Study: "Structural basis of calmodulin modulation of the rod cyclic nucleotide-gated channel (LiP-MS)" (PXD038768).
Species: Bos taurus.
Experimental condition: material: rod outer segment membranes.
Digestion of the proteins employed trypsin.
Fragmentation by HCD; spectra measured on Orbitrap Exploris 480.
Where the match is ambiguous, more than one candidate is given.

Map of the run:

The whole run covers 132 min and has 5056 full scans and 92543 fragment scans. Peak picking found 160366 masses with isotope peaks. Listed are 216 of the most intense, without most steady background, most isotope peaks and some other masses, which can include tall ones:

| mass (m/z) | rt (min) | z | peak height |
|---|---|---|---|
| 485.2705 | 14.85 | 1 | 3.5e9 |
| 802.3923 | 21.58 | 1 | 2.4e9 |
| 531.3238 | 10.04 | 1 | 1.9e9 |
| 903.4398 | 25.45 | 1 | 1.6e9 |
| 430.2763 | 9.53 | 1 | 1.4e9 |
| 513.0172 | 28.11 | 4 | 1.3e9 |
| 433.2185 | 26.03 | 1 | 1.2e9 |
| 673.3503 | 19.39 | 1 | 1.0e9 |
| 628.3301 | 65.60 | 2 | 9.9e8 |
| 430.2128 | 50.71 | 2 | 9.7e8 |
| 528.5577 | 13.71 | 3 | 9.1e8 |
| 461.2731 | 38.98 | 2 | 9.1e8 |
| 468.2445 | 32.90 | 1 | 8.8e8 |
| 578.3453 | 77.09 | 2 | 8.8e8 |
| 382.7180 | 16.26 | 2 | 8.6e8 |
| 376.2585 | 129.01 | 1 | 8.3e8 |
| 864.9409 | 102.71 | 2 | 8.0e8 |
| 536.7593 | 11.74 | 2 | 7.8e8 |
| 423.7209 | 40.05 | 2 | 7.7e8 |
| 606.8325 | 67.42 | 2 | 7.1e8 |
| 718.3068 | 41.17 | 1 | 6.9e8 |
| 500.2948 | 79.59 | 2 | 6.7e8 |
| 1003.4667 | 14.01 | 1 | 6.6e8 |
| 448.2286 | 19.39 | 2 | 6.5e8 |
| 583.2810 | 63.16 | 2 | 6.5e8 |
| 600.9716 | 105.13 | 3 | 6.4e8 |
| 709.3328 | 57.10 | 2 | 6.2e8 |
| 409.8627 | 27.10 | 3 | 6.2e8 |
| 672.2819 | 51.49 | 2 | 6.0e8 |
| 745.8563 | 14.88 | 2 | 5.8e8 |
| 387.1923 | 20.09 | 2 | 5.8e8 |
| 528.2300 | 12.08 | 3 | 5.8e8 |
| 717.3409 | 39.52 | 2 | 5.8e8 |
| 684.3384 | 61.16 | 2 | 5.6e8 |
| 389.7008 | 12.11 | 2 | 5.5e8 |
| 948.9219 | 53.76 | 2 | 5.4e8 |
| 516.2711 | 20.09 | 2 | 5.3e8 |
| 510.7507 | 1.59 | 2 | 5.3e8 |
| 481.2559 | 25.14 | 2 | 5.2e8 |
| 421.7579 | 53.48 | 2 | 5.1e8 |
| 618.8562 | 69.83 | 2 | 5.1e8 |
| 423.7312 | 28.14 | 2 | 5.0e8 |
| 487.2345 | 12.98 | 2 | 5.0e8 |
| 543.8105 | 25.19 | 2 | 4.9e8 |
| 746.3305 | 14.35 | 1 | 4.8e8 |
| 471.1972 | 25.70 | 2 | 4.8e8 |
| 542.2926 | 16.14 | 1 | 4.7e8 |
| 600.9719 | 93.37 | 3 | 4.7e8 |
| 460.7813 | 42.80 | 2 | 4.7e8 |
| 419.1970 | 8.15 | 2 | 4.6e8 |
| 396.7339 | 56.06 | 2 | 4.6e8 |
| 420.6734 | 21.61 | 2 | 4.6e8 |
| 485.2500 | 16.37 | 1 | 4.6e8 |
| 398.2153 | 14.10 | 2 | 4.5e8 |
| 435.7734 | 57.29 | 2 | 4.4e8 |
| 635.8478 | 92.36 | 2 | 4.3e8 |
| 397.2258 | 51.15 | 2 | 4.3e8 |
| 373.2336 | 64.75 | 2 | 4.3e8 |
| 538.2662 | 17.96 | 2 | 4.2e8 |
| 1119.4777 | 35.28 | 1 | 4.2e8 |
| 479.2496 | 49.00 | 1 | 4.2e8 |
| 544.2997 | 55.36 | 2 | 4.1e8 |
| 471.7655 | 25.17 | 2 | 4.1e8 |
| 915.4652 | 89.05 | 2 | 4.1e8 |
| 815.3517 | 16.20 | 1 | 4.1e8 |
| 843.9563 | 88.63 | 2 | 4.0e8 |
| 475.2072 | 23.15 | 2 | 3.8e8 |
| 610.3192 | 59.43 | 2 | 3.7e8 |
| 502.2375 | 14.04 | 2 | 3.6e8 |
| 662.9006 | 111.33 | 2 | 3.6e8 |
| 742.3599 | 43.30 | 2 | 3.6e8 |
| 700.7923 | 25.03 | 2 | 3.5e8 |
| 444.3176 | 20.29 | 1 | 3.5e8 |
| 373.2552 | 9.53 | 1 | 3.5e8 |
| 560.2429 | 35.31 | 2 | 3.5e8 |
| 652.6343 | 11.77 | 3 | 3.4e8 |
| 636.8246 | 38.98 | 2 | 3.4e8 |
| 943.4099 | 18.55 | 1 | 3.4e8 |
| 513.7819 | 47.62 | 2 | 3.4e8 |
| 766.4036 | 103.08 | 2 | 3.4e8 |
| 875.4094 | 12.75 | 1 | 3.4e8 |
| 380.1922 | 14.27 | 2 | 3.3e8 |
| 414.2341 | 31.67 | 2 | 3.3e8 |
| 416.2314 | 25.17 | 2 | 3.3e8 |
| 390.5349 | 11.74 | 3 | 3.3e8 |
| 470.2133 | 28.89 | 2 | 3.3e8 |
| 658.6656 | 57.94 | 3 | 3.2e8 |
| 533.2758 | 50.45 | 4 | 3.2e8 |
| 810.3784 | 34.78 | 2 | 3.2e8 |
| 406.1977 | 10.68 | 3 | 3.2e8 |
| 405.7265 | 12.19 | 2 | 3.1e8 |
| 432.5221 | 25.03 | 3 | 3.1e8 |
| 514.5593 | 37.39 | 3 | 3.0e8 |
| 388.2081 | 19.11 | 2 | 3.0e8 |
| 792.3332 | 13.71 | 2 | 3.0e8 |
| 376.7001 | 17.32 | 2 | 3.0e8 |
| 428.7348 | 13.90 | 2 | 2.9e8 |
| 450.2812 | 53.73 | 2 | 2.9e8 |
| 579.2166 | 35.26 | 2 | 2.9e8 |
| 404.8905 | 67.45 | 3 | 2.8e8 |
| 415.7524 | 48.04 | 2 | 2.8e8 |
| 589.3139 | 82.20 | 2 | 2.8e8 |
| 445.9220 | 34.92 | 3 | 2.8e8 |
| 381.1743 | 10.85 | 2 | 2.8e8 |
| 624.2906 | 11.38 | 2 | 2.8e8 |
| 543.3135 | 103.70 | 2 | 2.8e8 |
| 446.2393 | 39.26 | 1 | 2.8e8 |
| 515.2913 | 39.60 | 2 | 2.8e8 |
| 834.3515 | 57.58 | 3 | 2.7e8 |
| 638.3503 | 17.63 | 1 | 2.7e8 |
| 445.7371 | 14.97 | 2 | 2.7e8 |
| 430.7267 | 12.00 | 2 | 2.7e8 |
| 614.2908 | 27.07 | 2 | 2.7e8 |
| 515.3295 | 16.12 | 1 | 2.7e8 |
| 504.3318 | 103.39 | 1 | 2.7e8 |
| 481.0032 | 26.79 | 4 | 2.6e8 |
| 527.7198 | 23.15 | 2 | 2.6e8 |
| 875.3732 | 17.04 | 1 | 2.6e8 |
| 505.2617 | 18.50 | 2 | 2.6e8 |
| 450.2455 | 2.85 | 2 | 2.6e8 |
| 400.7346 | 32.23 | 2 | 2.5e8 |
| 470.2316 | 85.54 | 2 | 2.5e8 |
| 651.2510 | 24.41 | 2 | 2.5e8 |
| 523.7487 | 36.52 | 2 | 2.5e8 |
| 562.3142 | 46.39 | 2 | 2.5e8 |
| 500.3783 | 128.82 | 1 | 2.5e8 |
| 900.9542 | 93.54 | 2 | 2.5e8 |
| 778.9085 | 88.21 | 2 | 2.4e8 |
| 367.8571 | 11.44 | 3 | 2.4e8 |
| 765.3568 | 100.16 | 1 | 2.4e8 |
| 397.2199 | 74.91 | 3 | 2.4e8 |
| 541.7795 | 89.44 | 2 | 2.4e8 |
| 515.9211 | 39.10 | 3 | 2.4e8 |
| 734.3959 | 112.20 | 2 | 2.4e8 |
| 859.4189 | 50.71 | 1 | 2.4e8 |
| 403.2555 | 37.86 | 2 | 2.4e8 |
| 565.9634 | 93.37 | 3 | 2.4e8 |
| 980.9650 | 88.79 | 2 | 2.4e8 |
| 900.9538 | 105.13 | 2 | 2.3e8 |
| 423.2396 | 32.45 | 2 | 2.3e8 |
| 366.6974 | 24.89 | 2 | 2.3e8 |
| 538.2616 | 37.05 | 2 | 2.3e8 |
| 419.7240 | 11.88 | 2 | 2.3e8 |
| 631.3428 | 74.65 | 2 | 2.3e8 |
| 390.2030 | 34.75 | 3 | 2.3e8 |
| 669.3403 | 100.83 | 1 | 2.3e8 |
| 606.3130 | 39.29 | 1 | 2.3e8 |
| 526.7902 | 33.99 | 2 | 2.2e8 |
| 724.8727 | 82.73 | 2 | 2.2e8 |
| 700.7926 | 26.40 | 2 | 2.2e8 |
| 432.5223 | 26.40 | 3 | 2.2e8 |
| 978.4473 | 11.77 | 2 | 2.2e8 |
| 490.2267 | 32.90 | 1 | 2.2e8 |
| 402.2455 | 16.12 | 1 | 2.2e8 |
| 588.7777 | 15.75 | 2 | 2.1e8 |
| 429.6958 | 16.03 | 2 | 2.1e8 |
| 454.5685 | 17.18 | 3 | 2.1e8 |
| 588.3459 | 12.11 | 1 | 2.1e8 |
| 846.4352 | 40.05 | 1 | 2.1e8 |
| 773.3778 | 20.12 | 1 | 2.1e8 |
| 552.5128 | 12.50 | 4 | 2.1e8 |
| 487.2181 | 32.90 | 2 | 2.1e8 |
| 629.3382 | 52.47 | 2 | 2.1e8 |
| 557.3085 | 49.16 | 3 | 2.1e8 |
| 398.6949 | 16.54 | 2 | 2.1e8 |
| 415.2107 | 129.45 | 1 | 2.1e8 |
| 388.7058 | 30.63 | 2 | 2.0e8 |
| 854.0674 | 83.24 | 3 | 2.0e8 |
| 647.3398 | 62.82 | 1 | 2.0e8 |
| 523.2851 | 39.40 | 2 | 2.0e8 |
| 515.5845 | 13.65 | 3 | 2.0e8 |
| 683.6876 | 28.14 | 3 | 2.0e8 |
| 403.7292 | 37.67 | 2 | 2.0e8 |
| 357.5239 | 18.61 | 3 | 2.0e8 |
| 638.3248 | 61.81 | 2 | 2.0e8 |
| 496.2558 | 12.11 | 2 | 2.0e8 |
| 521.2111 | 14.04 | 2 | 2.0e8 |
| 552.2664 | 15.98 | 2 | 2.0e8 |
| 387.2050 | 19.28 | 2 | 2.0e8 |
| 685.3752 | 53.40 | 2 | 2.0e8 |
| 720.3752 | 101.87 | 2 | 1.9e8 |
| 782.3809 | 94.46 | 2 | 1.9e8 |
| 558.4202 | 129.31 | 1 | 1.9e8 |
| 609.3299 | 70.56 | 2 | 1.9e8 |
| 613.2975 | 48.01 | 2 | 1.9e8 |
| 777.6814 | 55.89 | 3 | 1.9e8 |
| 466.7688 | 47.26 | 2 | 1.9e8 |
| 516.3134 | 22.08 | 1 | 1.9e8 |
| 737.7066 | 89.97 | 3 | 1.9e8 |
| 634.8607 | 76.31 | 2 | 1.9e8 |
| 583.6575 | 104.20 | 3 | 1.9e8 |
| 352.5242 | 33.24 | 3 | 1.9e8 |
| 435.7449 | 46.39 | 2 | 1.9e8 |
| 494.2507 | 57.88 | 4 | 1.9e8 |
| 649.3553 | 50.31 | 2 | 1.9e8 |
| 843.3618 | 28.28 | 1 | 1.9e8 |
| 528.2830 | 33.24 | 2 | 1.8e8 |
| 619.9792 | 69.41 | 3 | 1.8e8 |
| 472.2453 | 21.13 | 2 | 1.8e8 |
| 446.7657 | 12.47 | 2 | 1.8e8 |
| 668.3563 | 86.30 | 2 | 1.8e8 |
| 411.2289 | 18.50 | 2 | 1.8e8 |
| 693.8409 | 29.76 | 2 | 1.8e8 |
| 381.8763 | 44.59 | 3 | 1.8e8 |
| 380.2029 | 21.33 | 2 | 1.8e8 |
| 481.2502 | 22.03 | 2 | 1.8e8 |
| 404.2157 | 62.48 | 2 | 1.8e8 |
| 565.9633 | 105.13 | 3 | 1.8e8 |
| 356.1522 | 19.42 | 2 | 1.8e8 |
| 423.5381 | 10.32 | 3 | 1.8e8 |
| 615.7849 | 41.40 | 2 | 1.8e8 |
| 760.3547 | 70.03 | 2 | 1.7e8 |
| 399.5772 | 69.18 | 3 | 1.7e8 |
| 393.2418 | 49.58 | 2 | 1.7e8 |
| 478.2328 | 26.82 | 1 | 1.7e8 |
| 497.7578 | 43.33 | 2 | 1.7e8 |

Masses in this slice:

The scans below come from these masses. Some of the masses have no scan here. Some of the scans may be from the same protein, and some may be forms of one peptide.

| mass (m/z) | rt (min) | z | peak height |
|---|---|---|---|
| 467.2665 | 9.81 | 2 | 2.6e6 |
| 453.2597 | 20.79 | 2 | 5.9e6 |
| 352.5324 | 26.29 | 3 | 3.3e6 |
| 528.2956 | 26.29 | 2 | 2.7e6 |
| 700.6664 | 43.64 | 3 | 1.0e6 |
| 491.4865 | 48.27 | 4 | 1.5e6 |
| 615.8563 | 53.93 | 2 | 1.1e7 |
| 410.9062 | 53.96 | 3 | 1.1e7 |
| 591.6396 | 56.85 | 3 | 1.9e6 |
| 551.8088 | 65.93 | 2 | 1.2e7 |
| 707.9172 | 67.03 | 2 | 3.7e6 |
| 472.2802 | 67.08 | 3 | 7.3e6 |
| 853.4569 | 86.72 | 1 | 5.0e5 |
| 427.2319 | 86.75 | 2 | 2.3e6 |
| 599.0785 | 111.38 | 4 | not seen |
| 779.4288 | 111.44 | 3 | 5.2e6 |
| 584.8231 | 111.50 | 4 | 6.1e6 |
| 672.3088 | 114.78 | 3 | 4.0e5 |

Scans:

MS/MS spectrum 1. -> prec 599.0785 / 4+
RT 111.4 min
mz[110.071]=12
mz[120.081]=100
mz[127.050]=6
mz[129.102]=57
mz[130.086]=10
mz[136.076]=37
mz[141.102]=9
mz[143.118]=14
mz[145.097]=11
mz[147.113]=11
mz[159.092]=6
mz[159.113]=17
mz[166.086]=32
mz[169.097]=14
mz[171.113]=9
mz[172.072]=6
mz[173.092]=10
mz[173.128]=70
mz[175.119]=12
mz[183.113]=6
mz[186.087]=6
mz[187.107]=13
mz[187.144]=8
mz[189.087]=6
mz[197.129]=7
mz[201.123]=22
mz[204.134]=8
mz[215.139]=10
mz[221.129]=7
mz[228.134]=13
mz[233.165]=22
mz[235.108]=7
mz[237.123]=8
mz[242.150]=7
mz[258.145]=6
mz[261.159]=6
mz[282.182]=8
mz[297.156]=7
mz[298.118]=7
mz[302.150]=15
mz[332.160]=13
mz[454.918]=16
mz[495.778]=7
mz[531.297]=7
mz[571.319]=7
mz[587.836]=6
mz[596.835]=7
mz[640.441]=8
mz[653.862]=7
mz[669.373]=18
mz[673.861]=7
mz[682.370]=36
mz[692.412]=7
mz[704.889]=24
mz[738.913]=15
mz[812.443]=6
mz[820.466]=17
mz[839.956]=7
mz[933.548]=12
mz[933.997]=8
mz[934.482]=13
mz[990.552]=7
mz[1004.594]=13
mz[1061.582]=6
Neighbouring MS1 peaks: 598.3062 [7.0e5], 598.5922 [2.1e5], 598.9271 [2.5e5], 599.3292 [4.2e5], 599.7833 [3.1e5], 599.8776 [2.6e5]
Possible peptides:
  ISVAGVTSGNVAYLAHAIH(+57.02)QVTK [speculative, 25%]
  ISVAGVTSGNVAYLAH(+57.02)AIHQVTK [speculative, 10%]
Same sequence; the site is what is uncertain.
From: Aspartate aminotransferase, mitochondrial (GOT2, P12344), if the peptide is right
Ion assignments, assuming the first: imm. H at 110.07, y1-H2O at 129.10, y1-NH3 at 130.09, imm. Y at 136.08, y1 at 147.11, a2 at 173.13, b2-H2O at 183.11, b2 at 201.12, VAG internal at 228.13, SVA internal at 258.15, b3-H2O at 282.18, y8 2+ at 495.78, y9 2+ at 531.30, y10 2+ at 587.84, y5 at 669.37, y12 2+ at 704.89, y15 2+ at 839.96, y17 2+ at 934.00, y8 at 990.55, y9 at 1061.58

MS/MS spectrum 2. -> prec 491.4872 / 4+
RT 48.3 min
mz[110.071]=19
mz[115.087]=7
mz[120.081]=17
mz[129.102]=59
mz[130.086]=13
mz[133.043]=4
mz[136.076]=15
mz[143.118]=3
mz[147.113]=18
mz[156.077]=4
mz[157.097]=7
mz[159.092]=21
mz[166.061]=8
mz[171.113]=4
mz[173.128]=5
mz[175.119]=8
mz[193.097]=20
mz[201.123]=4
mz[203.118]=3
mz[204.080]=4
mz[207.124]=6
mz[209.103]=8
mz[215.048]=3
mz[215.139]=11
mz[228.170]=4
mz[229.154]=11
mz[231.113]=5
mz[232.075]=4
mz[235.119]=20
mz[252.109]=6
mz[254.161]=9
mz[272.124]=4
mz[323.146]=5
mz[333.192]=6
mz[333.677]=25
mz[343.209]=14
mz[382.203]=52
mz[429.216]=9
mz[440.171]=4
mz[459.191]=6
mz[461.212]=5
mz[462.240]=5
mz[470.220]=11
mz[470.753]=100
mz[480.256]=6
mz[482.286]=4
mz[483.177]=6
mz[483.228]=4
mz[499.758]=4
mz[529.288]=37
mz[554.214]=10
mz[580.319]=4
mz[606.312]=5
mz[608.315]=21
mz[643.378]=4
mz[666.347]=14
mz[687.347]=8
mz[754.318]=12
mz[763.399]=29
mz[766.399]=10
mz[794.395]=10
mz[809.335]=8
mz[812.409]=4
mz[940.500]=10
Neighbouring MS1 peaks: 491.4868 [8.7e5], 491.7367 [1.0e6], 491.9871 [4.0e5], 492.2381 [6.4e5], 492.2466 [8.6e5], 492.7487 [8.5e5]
Possible peptides:
  AC(+57.02)AHNPTGVDPRPEQWK [firm, 99%]
From: Aspartate aminotransferase, mitochondrial (GOT2, P12344)
Ion assignments: imm. H at 110.07, y1-H2O at 129.10, y1-NH3 at 130.09, imm. C(cam) at 133.04, y1 at 147.11, imm. W at 159.09, a2 at 204.08, b2 at 232.08, GVD internal at 272.12, AHN internal at 323.15, y2 at 333.19, b4 at 440.17, y7-NH3 2+ at 462.24, y7 2+ at 470.75, PRPE internal at 480.26, C(+57.02)AHN internal at 483.18, b5 at 554.21, y10 2+ at 606.31, PRPEQ internal at 608.32, y5 at 687.35, PRPEQW internal at 794.40, b8 at 809.34, y7 at 940.50

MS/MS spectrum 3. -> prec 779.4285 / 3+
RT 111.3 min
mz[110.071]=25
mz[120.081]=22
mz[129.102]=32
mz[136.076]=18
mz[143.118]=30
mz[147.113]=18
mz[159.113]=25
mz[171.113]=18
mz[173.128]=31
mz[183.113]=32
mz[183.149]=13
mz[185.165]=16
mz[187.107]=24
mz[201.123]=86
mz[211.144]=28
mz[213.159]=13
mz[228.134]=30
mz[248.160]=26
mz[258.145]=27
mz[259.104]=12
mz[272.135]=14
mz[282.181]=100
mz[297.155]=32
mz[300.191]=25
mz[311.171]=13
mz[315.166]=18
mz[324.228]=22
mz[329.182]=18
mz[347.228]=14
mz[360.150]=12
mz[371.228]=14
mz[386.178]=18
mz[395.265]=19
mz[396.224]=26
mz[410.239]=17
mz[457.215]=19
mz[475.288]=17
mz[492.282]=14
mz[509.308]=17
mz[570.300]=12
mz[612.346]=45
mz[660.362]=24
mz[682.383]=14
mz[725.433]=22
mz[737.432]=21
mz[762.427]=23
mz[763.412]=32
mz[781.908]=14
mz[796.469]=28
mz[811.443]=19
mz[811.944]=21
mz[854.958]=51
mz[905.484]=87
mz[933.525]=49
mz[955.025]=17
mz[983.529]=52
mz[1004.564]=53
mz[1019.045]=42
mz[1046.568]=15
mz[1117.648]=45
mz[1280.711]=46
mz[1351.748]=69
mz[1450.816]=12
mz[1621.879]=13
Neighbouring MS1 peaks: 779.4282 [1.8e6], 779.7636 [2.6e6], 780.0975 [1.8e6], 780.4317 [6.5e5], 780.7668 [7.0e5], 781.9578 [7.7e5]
Possible peptides:
  ISVAGVTSGNVAYLAHAIHQVTK [firm, 99%]
From: Aspartate aminotransferase, mitochondrial (GOT2, P12344)
Ion assignments: imm. H at 110.07, y1-H2O at 129.10, imm. Y at 136.08, VA-CO internal at 143.12, y1 at 147.11, SV-CO internal at 159.11, VA internal at 171.11, a2 at 173.13, b2-H2O at 183.11, SV internal at 187.11, b2 at 201.12, QV internal at 228.13, y2 at 248.16, SVA internal at 258.15, SGN internal at 259.10, b3-H2O at 282.18, b3 at 300.19, QVT-H2O internal at 311.17, SVAG internal at 315.17, QVT internal at 329.18, y3 at 347.23, TSGN internal at 360.15, b4 at 371.23, b5-H2O at 410.24, y4 at 475.29, b6-H2O at 509.31, y5 at 612.35, y6 at 725.43, y7 at 796.47, y15 2+ at 811.44, y15 2+ iso1 at 811.94, y16 2+ at 854.96, y17 2+ at 905.48, y8 at 933.53, y18 2+ at 955.03, y19 2+ at 983.53, y9 at 1004.56, y20 2+ at 1019.05, y10 at 1117.65, y11 at 1280.71, y12 at 1351.75, y13 at 1450.82, y15 at 1621.88

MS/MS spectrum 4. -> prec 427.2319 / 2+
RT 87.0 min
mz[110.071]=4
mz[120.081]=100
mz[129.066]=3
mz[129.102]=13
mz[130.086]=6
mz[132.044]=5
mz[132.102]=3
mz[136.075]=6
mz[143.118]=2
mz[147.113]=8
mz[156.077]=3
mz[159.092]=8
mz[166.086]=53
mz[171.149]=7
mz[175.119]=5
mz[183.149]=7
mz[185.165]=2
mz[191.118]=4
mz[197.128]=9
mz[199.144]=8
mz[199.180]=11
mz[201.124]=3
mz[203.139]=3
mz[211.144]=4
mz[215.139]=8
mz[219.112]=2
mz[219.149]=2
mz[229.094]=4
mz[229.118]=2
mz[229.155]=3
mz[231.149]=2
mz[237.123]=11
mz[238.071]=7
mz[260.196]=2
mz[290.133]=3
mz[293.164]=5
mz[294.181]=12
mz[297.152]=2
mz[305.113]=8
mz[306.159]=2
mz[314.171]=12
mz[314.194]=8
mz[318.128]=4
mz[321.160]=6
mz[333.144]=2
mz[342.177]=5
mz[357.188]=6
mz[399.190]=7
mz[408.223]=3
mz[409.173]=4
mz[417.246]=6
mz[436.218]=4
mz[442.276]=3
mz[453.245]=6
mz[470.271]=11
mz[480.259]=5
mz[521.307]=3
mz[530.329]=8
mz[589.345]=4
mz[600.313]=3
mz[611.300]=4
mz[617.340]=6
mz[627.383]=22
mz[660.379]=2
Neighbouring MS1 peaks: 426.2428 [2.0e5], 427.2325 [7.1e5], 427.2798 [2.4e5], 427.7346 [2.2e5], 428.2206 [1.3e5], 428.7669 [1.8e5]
Possible peptides:
  KNNLFAF [good, 90%]
From: Aspartate aminotransferase, mitochondrial (GOT2, P12344)
Ion assignments: imm. F at 120.08, y1 at 166.09, y2-H2O at 219.11, y2 at 237.12, NNL internal at 342.18, b3 at 357.19, a4 at 442.28, b4-NH3 at 453.25, b4 at 470.27, a5 at 589.35, b5-NH3 at 600.31, b5 at 617.34

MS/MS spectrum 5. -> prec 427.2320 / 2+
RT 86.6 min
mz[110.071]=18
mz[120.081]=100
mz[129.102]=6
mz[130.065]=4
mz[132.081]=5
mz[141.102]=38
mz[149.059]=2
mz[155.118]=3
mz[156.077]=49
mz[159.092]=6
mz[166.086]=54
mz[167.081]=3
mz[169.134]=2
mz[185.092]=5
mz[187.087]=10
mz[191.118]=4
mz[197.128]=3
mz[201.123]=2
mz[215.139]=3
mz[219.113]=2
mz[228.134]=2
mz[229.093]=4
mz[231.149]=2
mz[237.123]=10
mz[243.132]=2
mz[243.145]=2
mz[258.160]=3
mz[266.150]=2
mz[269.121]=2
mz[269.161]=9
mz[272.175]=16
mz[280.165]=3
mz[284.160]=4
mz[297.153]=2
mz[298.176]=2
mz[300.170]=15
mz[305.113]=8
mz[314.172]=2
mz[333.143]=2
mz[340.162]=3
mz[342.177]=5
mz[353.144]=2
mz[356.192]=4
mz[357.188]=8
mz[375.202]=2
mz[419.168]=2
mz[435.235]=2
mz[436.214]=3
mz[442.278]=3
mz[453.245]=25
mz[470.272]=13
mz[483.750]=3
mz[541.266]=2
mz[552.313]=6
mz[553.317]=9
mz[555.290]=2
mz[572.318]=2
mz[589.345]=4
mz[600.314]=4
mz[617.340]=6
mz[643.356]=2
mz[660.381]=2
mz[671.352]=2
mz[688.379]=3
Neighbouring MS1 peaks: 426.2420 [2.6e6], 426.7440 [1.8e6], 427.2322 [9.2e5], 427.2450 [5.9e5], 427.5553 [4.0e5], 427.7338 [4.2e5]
Same precursor as scan 4 and at about the same time. The peaks in common include that scan's b3, b4, b5, y1 and y2.
Possible peptides:
  KNNLFAF [good, 95%]
From: Aspartate aminotransferase, mitochondrial (GOT2, P12344)
Ion assignments: imm. F at 120.08, y1 at 166.09, y2-H2O at 219.11, NL internal at 228.13, NN internal at 229.09, y2 at 237.12, b2 at 243.15, b5-H2O 2+ at 300.17, b3-NH3 at 340.16, NNL internal at 342.18, b3 at 357.19, NLF internal at 375.20, a4 at 442.28, b4-NH3 at 453.25, b4 at 470.27, a5 at 589.35, b5-NH3 at 600.31, b5 at 617.34, a6 at 660.38, b6-NH3 at 671.35, b6 at 688.38

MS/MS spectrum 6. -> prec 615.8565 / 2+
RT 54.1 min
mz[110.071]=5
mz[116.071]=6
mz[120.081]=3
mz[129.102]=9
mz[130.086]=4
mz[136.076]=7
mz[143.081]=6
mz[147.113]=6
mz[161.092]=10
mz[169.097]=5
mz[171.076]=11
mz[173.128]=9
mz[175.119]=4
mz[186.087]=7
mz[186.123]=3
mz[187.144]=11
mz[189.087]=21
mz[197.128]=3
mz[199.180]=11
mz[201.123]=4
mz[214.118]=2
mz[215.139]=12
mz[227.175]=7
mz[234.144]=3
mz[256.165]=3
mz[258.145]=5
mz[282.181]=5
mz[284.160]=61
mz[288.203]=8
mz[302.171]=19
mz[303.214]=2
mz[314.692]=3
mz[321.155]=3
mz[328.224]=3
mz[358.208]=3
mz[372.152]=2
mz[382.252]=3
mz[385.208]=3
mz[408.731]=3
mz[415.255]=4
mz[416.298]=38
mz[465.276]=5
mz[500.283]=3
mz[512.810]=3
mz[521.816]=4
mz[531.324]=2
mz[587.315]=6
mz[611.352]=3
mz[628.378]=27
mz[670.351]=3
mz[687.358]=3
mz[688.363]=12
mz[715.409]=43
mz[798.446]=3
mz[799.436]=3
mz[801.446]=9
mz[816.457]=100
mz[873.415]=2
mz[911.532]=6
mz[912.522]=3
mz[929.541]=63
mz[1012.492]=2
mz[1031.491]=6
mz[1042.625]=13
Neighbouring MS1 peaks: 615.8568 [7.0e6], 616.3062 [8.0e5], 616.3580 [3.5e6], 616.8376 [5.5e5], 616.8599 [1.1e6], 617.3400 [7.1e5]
Possible peptides:
  STILTSPDLRK [firm, 99%]
From: Aspartate aminotransferase, mitochondrial (GOT2, P12344)
Ion assignments: y1-H2O at 129.10, y1-NH3 at 130.09, y1 at 147.11, a2 at 161.09, b2-H2O at 171.08, TI-CO internal at 187.14, b2 at 189.09, TI-H2O internal at 197.13, IL-CO internal at 199.18, TI internal at 215.14, IL internal at 227.18, b3-H2O at 284.16, b3 at 302.17, y2 at 303.21, y5 2+ at 314.69, TIL internal at 328.22, y6 2+ at 358.21, y7 2+ at 408.73, b4 at 415.26, y3 at 416.30, y8 2+ at 465.28, y9-H2O 2+ at 512.81, y9 2+ at 521.82, y4 at 531.32, y5-NH3 at 611.35, y5 at 628.38, y6 at 715.41, y7-H2O at 798.45, y7-NH3 at 799.44, y7 at 816.46, y8-H2O at 911.53, y8-NH3 at 912.52, y8 at 929.54, y9 at 1042.63

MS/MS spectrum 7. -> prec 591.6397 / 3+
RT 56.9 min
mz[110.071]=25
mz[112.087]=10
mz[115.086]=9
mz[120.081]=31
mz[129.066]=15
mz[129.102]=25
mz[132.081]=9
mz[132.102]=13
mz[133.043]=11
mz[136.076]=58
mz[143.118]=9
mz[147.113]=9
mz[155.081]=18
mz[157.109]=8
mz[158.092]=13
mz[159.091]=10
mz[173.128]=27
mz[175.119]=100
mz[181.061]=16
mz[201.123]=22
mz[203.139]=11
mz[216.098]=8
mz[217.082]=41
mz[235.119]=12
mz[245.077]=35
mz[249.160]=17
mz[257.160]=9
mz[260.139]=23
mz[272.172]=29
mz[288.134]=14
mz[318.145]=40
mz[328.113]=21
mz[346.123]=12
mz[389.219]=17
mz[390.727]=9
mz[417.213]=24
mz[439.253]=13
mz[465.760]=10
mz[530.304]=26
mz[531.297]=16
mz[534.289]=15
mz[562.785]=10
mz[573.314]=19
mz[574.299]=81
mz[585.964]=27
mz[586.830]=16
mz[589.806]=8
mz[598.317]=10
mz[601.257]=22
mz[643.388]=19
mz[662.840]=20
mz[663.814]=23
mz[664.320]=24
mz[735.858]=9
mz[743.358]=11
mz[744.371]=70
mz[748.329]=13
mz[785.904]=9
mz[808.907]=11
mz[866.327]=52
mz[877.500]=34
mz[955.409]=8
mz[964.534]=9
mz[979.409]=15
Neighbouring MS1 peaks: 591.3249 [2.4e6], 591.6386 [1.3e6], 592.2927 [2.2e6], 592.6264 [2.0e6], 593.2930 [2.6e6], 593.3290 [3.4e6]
Possible peptides:
  RGEEEFPLRNEQLR [good, 90%]
From: Platelet-activating factor acetylhydrolase (PLA2G7, Q28017)
Ion assignments: imm. R-NH3 at 112.09, imm. F at 120.08, y1-H2O at 157.11, y1-NH3 at 158.09, y1 at 175.12, precursor-NH3 3+ at 585.96, y9 2+ at 586.83, b5 at 601.26, b12 2+ at 743.36, b6 at 748.33, y13 2+ at 808.91
Apparently also in the isolation window: DETVSDC(+57.02)SPHIANIGR, charge 3, m/z 590.94; its peaks: b2 at 245.08, b3 at 346.12, y5 at 530.30, y6 at 643.39, y8 at 877.50, y9 at 964.53

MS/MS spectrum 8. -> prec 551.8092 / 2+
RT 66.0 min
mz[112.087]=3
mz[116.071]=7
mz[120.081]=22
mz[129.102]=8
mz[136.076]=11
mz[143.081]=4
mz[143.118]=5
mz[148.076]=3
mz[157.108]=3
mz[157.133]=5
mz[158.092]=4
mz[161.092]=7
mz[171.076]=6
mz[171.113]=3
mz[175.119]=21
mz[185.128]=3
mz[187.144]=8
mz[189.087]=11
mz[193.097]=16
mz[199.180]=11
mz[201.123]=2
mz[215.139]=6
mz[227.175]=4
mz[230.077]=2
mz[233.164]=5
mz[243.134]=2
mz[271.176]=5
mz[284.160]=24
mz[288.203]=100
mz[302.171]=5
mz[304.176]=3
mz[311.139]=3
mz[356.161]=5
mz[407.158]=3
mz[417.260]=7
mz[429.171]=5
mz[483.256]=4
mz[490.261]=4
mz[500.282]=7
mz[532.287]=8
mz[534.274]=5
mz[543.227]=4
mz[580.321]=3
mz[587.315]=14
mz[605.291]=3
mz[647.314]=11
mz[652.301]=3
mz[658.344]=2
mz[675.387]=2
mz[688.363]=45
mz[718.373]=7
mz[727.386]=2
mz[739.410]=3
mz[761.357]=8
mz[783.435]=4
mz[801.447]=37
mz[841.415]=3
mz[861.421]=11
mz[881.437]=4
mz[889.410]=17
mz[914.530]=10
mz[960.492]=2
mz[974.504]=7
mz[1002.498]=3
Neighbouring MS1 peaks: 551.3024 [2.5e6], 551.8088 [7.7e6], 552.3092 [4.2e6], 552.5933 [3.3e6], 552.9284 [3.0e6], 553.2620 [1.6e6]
Against scan 6, this peptide measures about 128.09 Da lighter. Shared peaks include that scan's b2 and b3. Moved by the same mass: that scan's y2 to 175.12 (y1 here), y3 to 288.20 (y2 here), y5 to 500.28 (y4 here), y6 to 587.32 (y5 here), y7 to 688.36 (y6 here).
Possible peptides:
  STILTSPDLR [firm, 99%]
From: Aspartate aminotransferase, mitochondrial (GOT2, P12344)
Ion assignments: imm. R-NH3 at 112.09, y1-H2O at 157.11, y1-NH3 at 158.09, a2 at 161.09, b2-H2O at 171.08, y1 at 175.12, TI-CO internal at 187.14, b2 at 189.09, IL-CO internal at 199.18, TI internal at 215.14, IL internal at 227.18, y2-NH3 at 271.18, b3-H2O at 284.16, y2 at 288.20, b3 at 302.17, y4-NH3 at 483.26, y4 at 500.28, y5 at 587.32, y6 at 688.36, y7-H2O at 783.44, y7 at 801.45, y8 at 914.53

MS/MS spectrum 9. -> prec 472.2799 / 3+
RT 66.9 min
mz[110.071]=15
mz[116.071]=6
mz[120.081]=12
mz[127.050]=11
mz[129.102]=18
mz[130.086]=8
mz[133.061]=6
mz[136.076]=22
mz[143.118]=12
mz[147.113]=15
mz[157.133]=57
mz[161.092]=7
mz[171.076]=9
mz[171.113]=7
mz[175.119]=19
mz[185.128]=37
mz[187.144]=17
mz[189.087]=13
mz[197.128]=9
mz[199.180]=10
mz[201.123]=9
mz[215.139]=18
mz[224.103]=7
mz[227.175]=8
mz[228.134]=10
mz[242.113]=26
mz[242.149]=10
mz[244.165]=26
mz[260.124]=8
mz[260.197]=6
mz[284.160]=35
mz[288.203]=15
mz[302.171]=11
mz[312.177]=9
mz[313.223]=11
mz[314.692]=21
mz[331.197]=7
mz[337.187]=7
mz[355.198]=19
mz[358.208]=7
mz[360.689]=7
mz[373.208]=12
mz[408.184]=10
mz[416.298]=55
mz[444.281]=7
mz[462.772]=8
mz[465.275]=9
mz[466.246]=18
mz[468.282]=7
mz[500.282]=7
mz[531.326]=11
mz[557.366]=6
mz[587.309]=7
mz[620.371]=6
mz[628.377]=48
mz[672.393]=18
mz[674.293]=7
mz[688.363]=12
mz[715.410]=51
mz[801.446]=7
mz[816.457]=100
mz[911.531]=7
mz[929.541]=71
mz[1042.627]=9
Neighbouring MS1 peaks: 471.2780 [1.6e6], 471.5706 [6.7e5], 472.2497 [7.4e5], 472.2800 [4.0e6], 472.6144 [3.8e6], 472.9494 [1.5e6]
Compared with scan 6, this peptide measures about 184.12 Da heavier. Shared peaks include that scan's y5, y5 2+, y6, y6 2+, y7, y8, y8 2+ and y9. Moved by the same mass: that scan's b2 to 373.21 (b4 here).
Possible peptides:
  IASTILTSPDLRK [firm, 99%]
From: Aspartate aminotransferase, mitochondrial (GOT2, P12344)
Ion assignments: y1-H2O at 129.10, y1-NH3 at 130.09, y1 at 147.11, a2 at 157.13, ST-CO internal at 161.09, ST-H2O internal at 171.08, b2 at 185.13, TI-CO internal at 187.14, ST internal at 189.09, TI-H2O internal at 197.13, IL-CO internal at 199.18, TI internal at 215.14, IL internal at 227.18, AST-H2O internal at 242.11, a3 at 244.17, AST internal at 260.12, STI-H2O internal at 284.16, STI internal at 302.17, y5 2+ at 314.69, b4-H2O at 355.20, y6 2+ at 358.21, b4 at 373.21, y3 at 416.30, y8 2+ at 465.28, b5-H2O at 468.28, y4 at 531.33, y5 at 628.38, y6 at 715.41, y7 at 816.46, y8-H2O at 911.53, y8 at 929.54, y9 at 1042.63

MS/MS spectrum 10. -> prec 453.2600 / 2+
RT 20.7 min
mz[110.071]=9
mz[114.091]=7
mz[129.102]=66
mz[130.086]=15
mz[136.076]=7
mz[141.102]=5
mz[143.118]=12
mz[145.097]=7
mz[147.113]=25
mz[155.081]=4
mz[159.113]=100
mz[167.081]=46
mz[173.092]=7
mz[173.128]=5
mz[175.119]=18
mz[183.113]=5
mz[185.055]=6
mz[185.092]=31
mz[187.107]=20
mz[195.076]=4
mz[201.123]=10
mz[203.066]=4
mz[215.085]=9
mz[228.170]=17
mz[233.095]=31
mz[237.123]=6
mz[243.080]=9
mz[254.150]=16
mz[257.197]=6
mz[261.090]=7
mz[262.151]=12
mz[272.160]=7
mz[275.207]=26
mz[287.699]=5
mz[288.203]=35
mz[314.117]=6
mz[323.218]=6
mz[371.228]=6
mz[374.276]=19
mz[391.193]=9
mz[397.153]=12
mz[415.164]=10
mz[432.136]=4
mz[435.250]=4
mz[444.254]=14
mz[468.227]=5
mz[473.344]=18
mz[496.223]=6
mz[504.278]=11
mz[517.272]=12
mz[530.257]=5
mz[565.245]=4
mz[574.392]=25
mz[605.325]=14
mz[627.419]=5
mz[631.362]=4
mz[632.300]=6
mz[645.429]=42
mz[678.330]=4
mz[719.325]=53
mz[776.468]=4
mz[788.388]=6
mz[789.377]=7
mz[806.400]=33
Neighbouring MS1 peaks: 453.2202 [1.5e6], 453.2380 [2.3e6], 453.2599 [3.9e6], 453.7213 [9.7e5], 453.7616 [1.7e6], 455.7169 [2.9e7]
Possible peptides:
  EMATVVKK [firm, 99%]
From: Aspartate aminotransferase, mitochondrial (GOT2, P12344)
Ion assignments: y1-H2O at 129.10, y1-NH3 at 130.09, y1 at 147.11, a2 at 233.10, b2-H2O at 243.08, ATV-H2O internal at 254.15, y2-H2O at 257.20, b2 at 261.09, ATV internal at 272.16, y2 at 275.21, y5 2+ at 287.70, b3-H2O at 314.12, y6 2+ at 323.22, ATVV internal at 371.23, y3 at 374.28, b4-H2O at 415.16, precursor-H2O 2+ at 444.25, y4 at 473.34, y5 at 574.39, y6-H2O at 627.42, y6 at 645.43, y7 at 776.47

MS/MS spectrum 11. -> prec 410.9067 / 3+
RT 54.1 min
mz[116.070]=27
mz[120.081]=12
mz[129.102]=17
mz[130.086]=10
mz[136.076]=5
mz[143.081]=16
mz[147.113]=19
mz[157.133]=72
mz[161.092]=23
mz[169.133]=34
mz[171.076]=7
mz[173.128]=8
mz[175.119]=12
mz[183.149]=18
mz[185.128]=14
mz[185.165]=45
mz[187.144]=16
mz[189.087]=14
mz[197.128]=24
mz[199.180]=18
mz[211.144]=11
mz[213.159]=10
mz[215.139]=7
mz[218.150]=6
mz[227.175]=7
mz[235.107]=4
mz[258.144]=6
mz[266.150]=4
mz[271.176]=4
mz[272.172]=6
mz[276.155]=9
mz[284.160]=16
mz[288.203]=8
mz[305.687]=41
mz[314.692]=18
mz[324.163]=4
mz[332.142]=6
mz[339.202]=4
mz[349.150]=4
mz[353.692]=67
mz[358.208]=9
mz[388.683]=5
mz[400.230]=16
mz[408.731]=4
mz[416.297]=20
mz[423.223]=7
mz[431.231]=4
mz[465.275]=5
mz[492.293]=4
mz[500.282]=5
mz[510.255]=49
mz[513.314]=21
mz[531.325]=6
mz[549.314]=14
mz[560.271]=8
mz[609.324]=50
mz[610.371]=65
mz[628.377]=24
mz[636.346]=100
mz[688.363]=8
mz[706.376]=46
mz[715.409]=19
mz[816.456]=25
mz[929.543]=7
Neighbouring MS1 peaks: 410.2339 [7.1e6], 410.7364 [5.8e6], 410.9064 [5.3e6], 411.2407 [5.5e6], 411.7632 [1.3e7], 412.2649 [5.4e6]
Same neutral mass as scan 6, in a different charge state and at about the same time. Shared peaks include scan 6's y5, y5 2+, y6, y6 2+, y7, y7 2+, y8 and y8 2+.
Possible peptides:
  STILTSPDLRK [firm, 99%]
From: Aspartate aminotransferase, mitochondrial (GOT2, P12344)
Ion assignments: y1-H2O at 129.10, y1-NH3 at 130.09, y1 at 147.11, a2 at 161.09, b2-H2O at 171.08, b2 at 189.09, b3-H2O at 284.16, y5-H2O 2+ at 305.69, y5 2+ at 314.69, y6 2+ at 358.21, y7 2+ at 408.73, y3 at 416.30, y8 2+ at 465.28, y4-H2O at 513.31, y4 at 531.33, y5-H2O at 610.37, y5 at 628.38, y6 at 715.41, y7 at 816.46, y8 at 929.54

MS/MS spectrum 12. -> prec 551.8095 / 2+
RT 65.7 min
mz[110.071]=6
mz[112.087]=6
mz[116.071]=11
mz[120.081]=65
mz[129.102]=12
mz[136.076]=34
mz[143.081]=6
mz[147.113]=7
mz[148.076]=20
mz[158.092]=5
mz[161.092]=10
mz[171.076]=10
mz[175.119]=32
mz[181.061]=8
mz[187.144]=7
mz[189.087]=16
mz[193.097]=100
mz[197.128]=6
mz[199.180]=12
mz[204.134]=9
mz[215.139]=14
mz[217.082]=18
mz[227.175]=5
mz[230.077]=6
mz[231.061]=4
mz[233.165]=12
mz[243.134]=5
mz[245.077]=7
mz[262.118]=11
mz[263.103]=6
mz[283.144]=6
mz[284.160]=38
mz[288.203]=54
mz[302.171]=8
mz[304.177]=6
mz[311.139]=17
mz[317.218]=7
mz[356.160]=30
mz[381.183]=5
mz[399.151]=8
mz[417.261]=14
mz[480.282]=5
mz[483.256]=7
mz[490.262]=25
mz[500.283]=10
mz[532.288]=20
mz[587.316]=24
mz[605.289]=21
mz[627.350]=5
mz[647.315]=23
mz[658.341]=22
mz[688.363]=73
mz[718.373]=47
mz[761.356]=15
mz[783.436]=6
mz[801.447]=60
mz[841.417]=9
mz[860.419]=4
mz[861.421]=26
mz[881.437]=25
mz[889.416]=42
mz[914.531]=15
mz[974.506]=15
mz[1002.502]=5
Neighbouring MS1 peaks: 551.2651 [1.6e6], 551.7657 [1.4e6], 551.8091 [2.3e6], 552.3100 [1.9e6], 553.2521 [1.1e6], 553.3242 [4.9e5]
Same precursor as scan 8 and at about the same time. Recurring here: scan 8's b3, y1, y2, y4, y5, y6, y7 and y8.
Possible peptides:
  STILTSPDLR [firm, 99%]
From: Aspartate aminotransferase, mitochondrial (GOT2, P12344)
Ion assignments: imm. R-NH3 at 112.09, y1-NH3 at 158.09, a2 at 161.09, b2-H2O at 171.08, y1 at 175.12, b2 at 189.09, b3-H2O at 284.16, y2 at 288.20, b3 at 302.17, y4-NH3 at 483.26, y4 at 500.28, y5 at 587.32, y6 at 688.36, y7-H2O at 783.44, y7 at 801.45, y8 at 914.53

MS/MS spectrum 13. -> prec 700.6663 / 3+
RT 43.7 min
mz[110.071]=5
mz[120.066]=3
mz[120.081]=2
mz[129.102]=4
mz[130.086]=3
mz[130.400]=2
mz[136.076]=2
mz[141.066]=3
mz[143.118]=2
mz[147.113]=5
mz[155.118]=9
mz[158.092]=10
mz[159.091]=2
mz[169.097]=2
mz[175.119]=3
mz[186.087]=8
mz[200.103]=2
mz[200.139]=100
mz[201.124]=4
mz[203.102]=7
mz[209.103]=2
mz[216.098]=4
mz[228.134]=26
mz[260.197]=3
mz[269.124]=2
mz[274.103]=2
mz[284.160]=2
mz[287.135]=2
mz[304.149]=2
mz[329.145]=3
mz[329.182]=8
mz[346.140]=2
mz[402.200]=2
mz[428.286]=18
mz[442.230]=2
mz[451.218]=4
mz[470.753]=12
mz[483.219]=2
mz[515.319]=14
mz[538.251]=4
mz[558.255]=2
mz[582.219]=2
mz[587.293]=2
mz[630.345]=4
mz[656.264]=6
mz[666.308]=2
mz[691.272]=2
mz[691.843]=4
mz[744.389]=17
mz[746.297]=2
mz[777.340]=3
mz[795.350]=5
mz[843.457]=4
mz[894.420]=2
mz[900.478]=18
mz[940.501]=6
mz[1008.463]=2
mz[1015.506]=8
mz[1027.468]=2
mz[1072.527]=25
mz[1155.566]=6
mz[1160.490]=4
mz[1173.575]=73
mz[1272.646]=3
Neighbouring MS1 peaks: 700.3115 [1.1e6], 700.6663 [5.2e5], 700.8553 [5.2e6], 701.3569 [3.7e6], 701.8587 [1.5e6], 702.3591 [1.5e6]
Relative to scan 2, this peptide measures about 137.06 Da heavier. Shared peaks include scan 2's y1, y7 and y7 2+. Shifted by that mass: scan 2's b5 to 691.27 (b6 here).
Possible peptides:
  HAC(+57.02)AHNPTGVDPRPEQWK [fair, 75%]
From: Aspartate aminotransferase, mitochondrial (GOT2, P12344), if the peptide is right
Ion assignments: imm. H at 110.07, y1-H2O at 129.10, y1-NH3 at 130.09, y1 at 147.11, imm. W at 159.09, b2 at 209.10, y4-NH3 2+ at 287.14, b6 2+ at 346.14, y7 2+ at 470.75, b6 at 691.27, y7 at 940.50, b11 at 1160.49

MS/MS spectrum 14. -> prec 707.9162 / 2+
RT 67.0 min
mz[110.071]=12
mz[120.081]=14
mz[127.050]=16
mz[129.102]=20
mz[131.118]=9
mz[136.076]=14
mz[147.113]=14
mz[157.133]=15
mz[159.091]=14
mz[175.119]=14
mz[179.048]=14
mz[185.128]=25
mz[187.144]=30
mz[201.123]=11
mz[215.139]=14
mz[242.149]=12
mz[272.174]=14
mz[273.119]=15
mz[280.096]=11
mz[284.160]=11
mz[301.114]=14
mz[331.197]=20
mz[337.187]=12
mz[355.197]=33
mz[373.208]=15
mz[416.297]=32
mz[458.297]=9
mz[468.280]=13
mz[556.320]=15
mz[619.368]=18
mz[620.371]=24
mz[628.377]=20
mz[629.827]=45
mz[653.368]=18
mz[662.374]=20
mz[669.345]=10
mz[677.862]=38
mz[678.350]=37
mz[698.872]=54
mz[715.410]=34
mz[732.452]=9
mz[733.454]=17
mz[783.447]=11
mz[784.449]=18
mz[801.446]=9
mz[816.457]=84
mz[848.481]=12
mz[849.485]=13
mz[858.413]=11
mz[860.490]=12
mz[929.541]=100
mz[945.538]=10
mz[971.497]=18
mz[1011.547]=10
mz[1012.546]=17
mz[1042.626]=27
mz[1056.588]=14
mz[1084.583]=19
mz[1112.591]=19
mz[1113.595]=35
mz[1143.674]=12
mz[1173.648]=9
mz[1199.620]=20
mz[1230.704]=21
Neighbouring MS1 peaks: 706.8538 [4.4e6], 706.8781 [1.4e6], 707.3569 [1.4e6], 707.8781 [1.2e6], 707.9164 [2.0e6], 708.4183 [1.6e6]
Same neutral mass as scan 9, in a different charge state and at about the same time. Shared peaks include scan 9's b4, y1, y3, y5, y6, y7, y8 and y9.
Possible peptides:
  IASTILTSPDLRK [firm, 99%]
From: Aspartate aminotransferase, mitochondrial (GOT2, P12344)
Ion assignments: y1-H2O at 129.10, y1 at 147.11, a2 at 157.13, b2 at 185.13, b4-H2O at 355.20, b4 at 373.21, y3 at 416.30, b5-H2O at 468.28, y5 at 628.38, y6 at 715.41, y7 at 816.46, y8 at 929.54, y9 at 1042.63, y10 at 1143.67, y11 at 1230.70

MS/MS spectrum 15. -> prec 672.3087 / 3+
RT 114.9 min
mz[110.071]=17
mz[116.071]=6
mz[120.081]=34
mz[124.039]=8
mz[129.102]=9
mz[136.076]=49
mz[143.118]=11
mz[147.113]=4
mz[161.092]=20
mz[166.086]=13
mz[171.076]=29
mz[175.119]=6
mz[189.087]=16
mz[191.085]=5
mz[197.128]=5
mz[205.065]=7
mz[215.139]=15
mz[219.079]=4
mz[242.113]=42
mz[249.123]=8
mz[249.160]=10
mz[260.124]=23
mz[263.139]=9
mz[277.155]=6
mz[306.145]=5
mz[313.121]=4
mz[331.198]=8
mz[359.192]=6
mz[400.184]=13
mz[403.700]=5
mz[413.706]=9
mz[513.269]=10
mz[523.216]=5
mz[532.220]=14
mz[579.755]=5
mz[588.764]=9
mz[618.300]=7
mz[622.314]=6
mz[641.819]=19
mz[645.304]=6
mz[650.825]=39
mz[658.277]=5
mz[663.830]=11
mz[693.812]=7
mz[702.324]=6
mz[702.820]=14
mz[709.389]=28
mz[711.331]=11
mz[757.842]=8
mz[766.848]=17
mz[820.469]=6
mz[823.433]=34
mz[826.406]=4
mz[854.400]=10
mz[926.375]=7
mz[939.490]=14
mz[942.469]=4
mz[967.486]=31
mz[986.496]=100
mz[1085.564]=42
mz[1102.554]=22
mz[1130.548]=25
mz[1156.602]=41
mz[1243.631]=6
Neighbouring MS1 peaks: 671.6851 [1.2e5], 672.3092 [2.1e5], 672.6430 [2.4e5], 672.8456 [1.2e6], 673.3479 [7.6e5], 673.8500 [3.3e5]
Possible peptides:
  EGSSHNWQHIIDQIGM(+15.99)F [good, 90%]
From: Aspartate aminotransferase, mitochondrial (GOT2, P12344)
Ion assignments: imm. H at 110.07, imm. F at 120.08, y1 at 166.09, y2-CH4SO at 249.12, y3-CH4SO at 306.15, y2 at 313.12, b9-H2O 2+ at 523.22, b9 2+ at 532.22, b10-H2O 2+ at 579.76, b10 2+ at 588.76, b11 2+ at 645.30, b12-H2O 2+ at 693.81, b12 2+ at 702.82, b13-H2O 2+ at 757.84, b13 2+ at 766.85, b8 at 926.38

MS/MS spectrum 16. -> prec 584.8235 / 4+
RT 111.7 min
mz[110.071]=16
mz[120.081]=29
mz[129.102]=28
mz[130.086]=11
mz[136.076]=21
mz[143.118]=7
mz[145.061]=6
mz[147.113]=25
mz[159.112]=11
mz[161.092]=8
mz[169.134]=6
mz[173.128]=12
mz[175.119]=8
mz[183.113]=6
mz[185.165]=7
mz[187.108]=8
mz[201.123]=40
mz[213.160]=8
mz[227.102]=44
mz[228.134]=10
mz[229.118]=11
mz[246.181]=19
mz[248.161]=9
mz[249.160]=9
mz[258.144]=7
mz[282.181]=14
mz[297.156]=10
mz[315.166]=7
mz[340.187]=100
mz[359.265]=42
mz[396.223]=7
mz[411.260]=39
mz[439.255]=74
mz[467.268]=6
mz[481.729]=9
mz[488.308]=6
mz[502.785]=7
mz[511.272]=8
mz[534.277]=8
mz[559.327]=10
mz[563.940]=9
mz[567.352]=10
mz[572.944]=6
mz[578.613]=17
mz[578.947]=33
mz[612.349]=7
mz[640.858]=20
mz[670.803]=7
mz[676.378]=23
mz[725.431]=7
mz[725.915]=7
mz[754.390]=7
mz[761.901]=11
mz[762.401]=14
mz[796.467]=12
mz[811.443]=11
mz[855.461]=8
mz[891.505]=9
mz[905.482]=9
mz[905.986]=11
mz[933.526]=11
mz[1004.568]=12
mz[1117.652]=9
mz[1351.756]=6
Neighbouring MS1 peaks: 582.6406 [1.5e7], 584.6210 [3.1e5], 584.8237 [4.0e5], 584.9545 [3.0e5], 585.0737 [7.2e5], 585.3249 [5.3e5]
The same neutral mass as scan 3, in a different charge state and at about the same time. Recurring here: scan 3's y6, y7, y8, y9, y10, y12, y15 2+ and y17 2+.
Possible peptides:
  ISVAGVTSGNVAYLAHAIHQVTK [firm, 99%]
From: Aspartate aminotransferase, mitochondrial (GOT2, P12344)
Ion assignments: imm. H at 110.07, y1-H2O at 129.10, y1-NH3 at 130.09, imm. Y at 136.08, y1 at 147.11, a2 at 173.13, b2-H2O at 183.11, b2 at 201.12, VAG internal at 228.13, y2 at 248.16, SVA internal at 258.14, b3-H2O at 282.18, SVAG internal at 315.17, y8 2+ at 467.27, y9 2+ at 502.79, y10 2+ at 559.33, y5 at 612.35, y11 2+ at 640.86, y12 2+ at 676.38, y6 at 725.43, y13 2+ at 725.92, b16-H2O 2+ at 761.90, b16-NH3 2+ at 762.40, y7 at 796.47, y15 2+ at 811.44, y17 2+ at 905.48, y17 2+ iso1 at 905.99, y8 at 933.53, y9 at 1004.57, y10 at 1117.65, y12 at 1351.76

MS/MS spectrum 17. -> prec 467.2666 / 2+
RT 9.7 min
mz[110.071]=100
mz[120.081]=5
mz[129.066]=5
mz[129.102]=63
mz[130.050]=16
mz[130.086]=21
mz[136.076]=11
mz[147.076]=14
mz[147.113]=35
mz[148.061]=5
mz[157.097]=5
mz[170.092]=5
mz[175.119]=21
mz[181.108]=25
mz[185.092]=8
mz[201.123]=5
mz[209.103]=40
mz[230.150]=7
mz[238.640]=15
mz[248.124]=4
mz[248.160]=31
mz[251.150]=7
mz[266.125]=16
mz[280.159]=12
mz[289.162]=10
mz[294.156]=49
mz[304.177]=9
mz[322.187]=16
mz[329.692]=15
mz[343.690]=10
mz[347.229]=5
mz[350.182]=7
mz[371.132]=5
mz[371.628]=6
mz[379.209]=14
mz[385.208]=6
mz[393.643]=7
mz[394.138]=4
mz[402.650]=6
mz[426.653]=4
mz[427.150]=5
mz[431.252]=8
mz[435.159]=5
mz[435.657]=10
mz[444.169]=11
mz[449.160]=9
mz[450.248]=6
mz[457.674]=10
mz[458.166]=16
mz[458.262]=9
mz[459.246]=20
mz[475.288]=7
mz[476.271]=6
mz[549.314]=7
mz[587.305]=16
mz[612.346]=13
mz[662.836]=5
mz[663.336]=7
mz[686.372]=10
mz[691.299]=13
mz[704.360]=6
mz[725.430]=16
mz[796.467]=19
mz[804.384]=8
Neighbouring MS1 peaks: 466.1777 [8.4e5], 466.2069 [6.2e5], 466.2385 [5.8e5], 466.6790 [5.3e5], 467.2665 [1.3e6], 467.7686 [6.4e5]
Against scan 3, this peptide measures about 1402.75 Da lighter. Recurring here: that scan's y1, y2, y3, y4, y5, y6 and y7.
Possible peptides:
  HAIHQVTK [firm, 99%]
From: Aspartate aminotransferase, mitochondrial (GOT2, P12344)
Ion assignments: imm. H at 110.07, y1-H2O at 129.10, y1-NH3 at 130.09, y1 at 147.11, a2 at 181.11, VT internal at 201.12, b2 at 209.10, y2-H2O at 230.15, y2 at 248.16, IH internal at 251.15, HQ internal at 266.13, b5 2+ at 294.16, b3-H2O at 304.18, b3 at 322.19, b6 2+ at 343.69, y3 at 347.23, IHQ internal at 379.21, b7-H2O 2+ at 385.21, a4 at 431.25, AIHQ internal at 450.25, precursor-H2O 2+ at 458.26, b4 at 459.25, y4 at 475.29, b5 at 587.31, y5 at 612.35, b6 at 686.37, y6 at 725.43, y7 at 796.47

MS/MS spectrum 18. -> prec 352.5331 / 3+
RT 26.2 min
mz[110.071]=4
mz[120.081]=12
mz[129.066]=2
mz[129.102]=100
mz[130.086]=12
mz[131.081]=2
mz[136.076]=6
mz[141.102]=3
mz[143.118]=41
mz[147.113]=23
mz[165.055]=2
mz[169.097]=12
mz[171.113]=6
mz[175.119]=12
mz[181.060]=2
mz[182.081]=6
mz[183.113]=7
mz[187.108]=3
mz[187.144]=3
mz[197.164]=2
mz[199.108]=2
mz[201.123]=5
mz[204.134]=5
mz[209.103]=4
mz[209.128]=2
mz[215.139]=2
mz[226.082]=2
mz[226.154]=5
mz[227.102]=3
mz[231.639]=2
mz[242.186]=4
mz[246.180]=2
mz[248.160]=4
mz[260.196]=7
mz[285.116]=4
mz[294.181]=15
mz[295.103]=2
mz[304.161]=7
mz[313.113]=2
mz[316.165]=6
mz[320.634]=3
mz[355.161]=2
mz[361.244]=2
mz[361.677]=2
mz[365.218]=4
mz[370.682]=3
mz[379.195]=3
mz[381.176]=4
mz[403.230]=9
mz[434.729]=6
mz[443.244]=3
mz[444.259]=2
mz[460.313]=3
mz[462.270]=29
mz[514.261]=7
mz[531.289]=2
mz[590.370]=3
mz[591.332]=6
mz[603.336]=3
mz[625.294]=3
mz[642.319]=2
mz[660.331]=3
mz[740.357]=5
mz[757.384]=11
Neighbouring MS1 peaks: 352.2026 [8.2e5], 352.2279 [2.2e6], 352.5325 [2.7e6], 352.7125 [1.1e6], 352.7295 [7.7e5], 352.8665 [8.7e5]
Possible peptides:
  GLKPEQVER [firm, 99%]
From: Aspartate aminotransferase, mitochondrial (GOT2, P12344)
Ion assignments: b3-H2O 2+ at 141.10, a2 at 143.12, b2 at 171.11, y1 at 175.12, y2 at 304.16, PEQ internal at 355.16, y6-NH3 2+ at 370.68, y6 2+ at 379.20, y3 at 403.23, y7-NH3 2+ at 434.73, y7 2+ at 443.24, y4-NH3 at 514.26, y4 at 531.29, y5-H2O at 642.32, y5 at 660.33, y6-NH3 at 740.36, y6 at 757.38

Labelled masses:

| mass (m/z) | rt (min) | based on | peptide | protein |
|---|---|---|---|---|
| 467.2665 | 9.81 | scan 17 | HAIHQVTK | GOT2 |
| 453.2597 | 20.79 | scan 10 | EMATVVKK | GOT2 |
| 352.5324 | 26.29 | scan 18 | GLKPEQVER | GOT2 |
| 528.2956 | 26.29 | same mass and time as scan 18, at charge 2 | GLKPEQVER | GOT2 |
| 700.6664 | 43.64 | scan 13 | HAC(+57.02)AHNPTGVDPRPEQWK (uncertain) | GOT2, if the peptide is right |
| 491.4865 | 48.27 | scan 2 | AC(+57.02)AHNPTGVDPRPEQWK | GOT2 |
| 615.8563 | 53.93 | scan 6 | STILTSPDLRK | GOT2 |
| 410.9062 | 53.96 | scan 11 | STILTSPDLRK | GOT2 |
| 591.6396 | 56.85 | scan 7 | RGEEEFPLRNEQLR | PLA2G7 |
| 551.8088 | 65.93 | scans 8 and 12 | STILTSPDLR | GOT2 |
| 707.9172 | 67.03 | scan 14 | IASTILTSPDLRK | GOT2 |
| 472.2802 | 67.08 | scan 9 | IASTILTSPDLRK | GOT2 |
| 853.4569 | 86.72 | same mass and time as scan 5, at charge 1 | KNNLFAF | GOT2 |
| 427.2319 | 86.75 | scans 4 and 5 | KNNLFAF | GOT2 |
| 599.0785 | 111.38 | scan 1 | ISVAGVTSGNVAYLAHAIH(+57.02)QVTK (only a guess) | GOT2, if the peptide is right |
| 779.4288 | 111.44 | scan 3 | ISVAGVTSGNVAYLAHAIHQVTK | GOT2 |
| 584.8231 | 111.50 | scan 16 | ISVAGVTSGNVAYLAHAIHQVTK | GOT2 |
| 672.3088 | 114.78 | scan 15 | EGSSHNWQHIIDQIGM(+15.99)F | GOT2 |

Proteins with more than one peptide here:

- Scans 2, 3, 4, 5, 6, 8, 9, 10, 11, 12, 14, 15, 16, 17 and 18: 10 peptides of Aspartate aminotransferase, mitochondrial (GOT2, P12344). These scans cover residues 211-241, 326-338, 365-381, 385-393 and 408-430 of its 430 residues. Scans 1 and 13 may belong here too.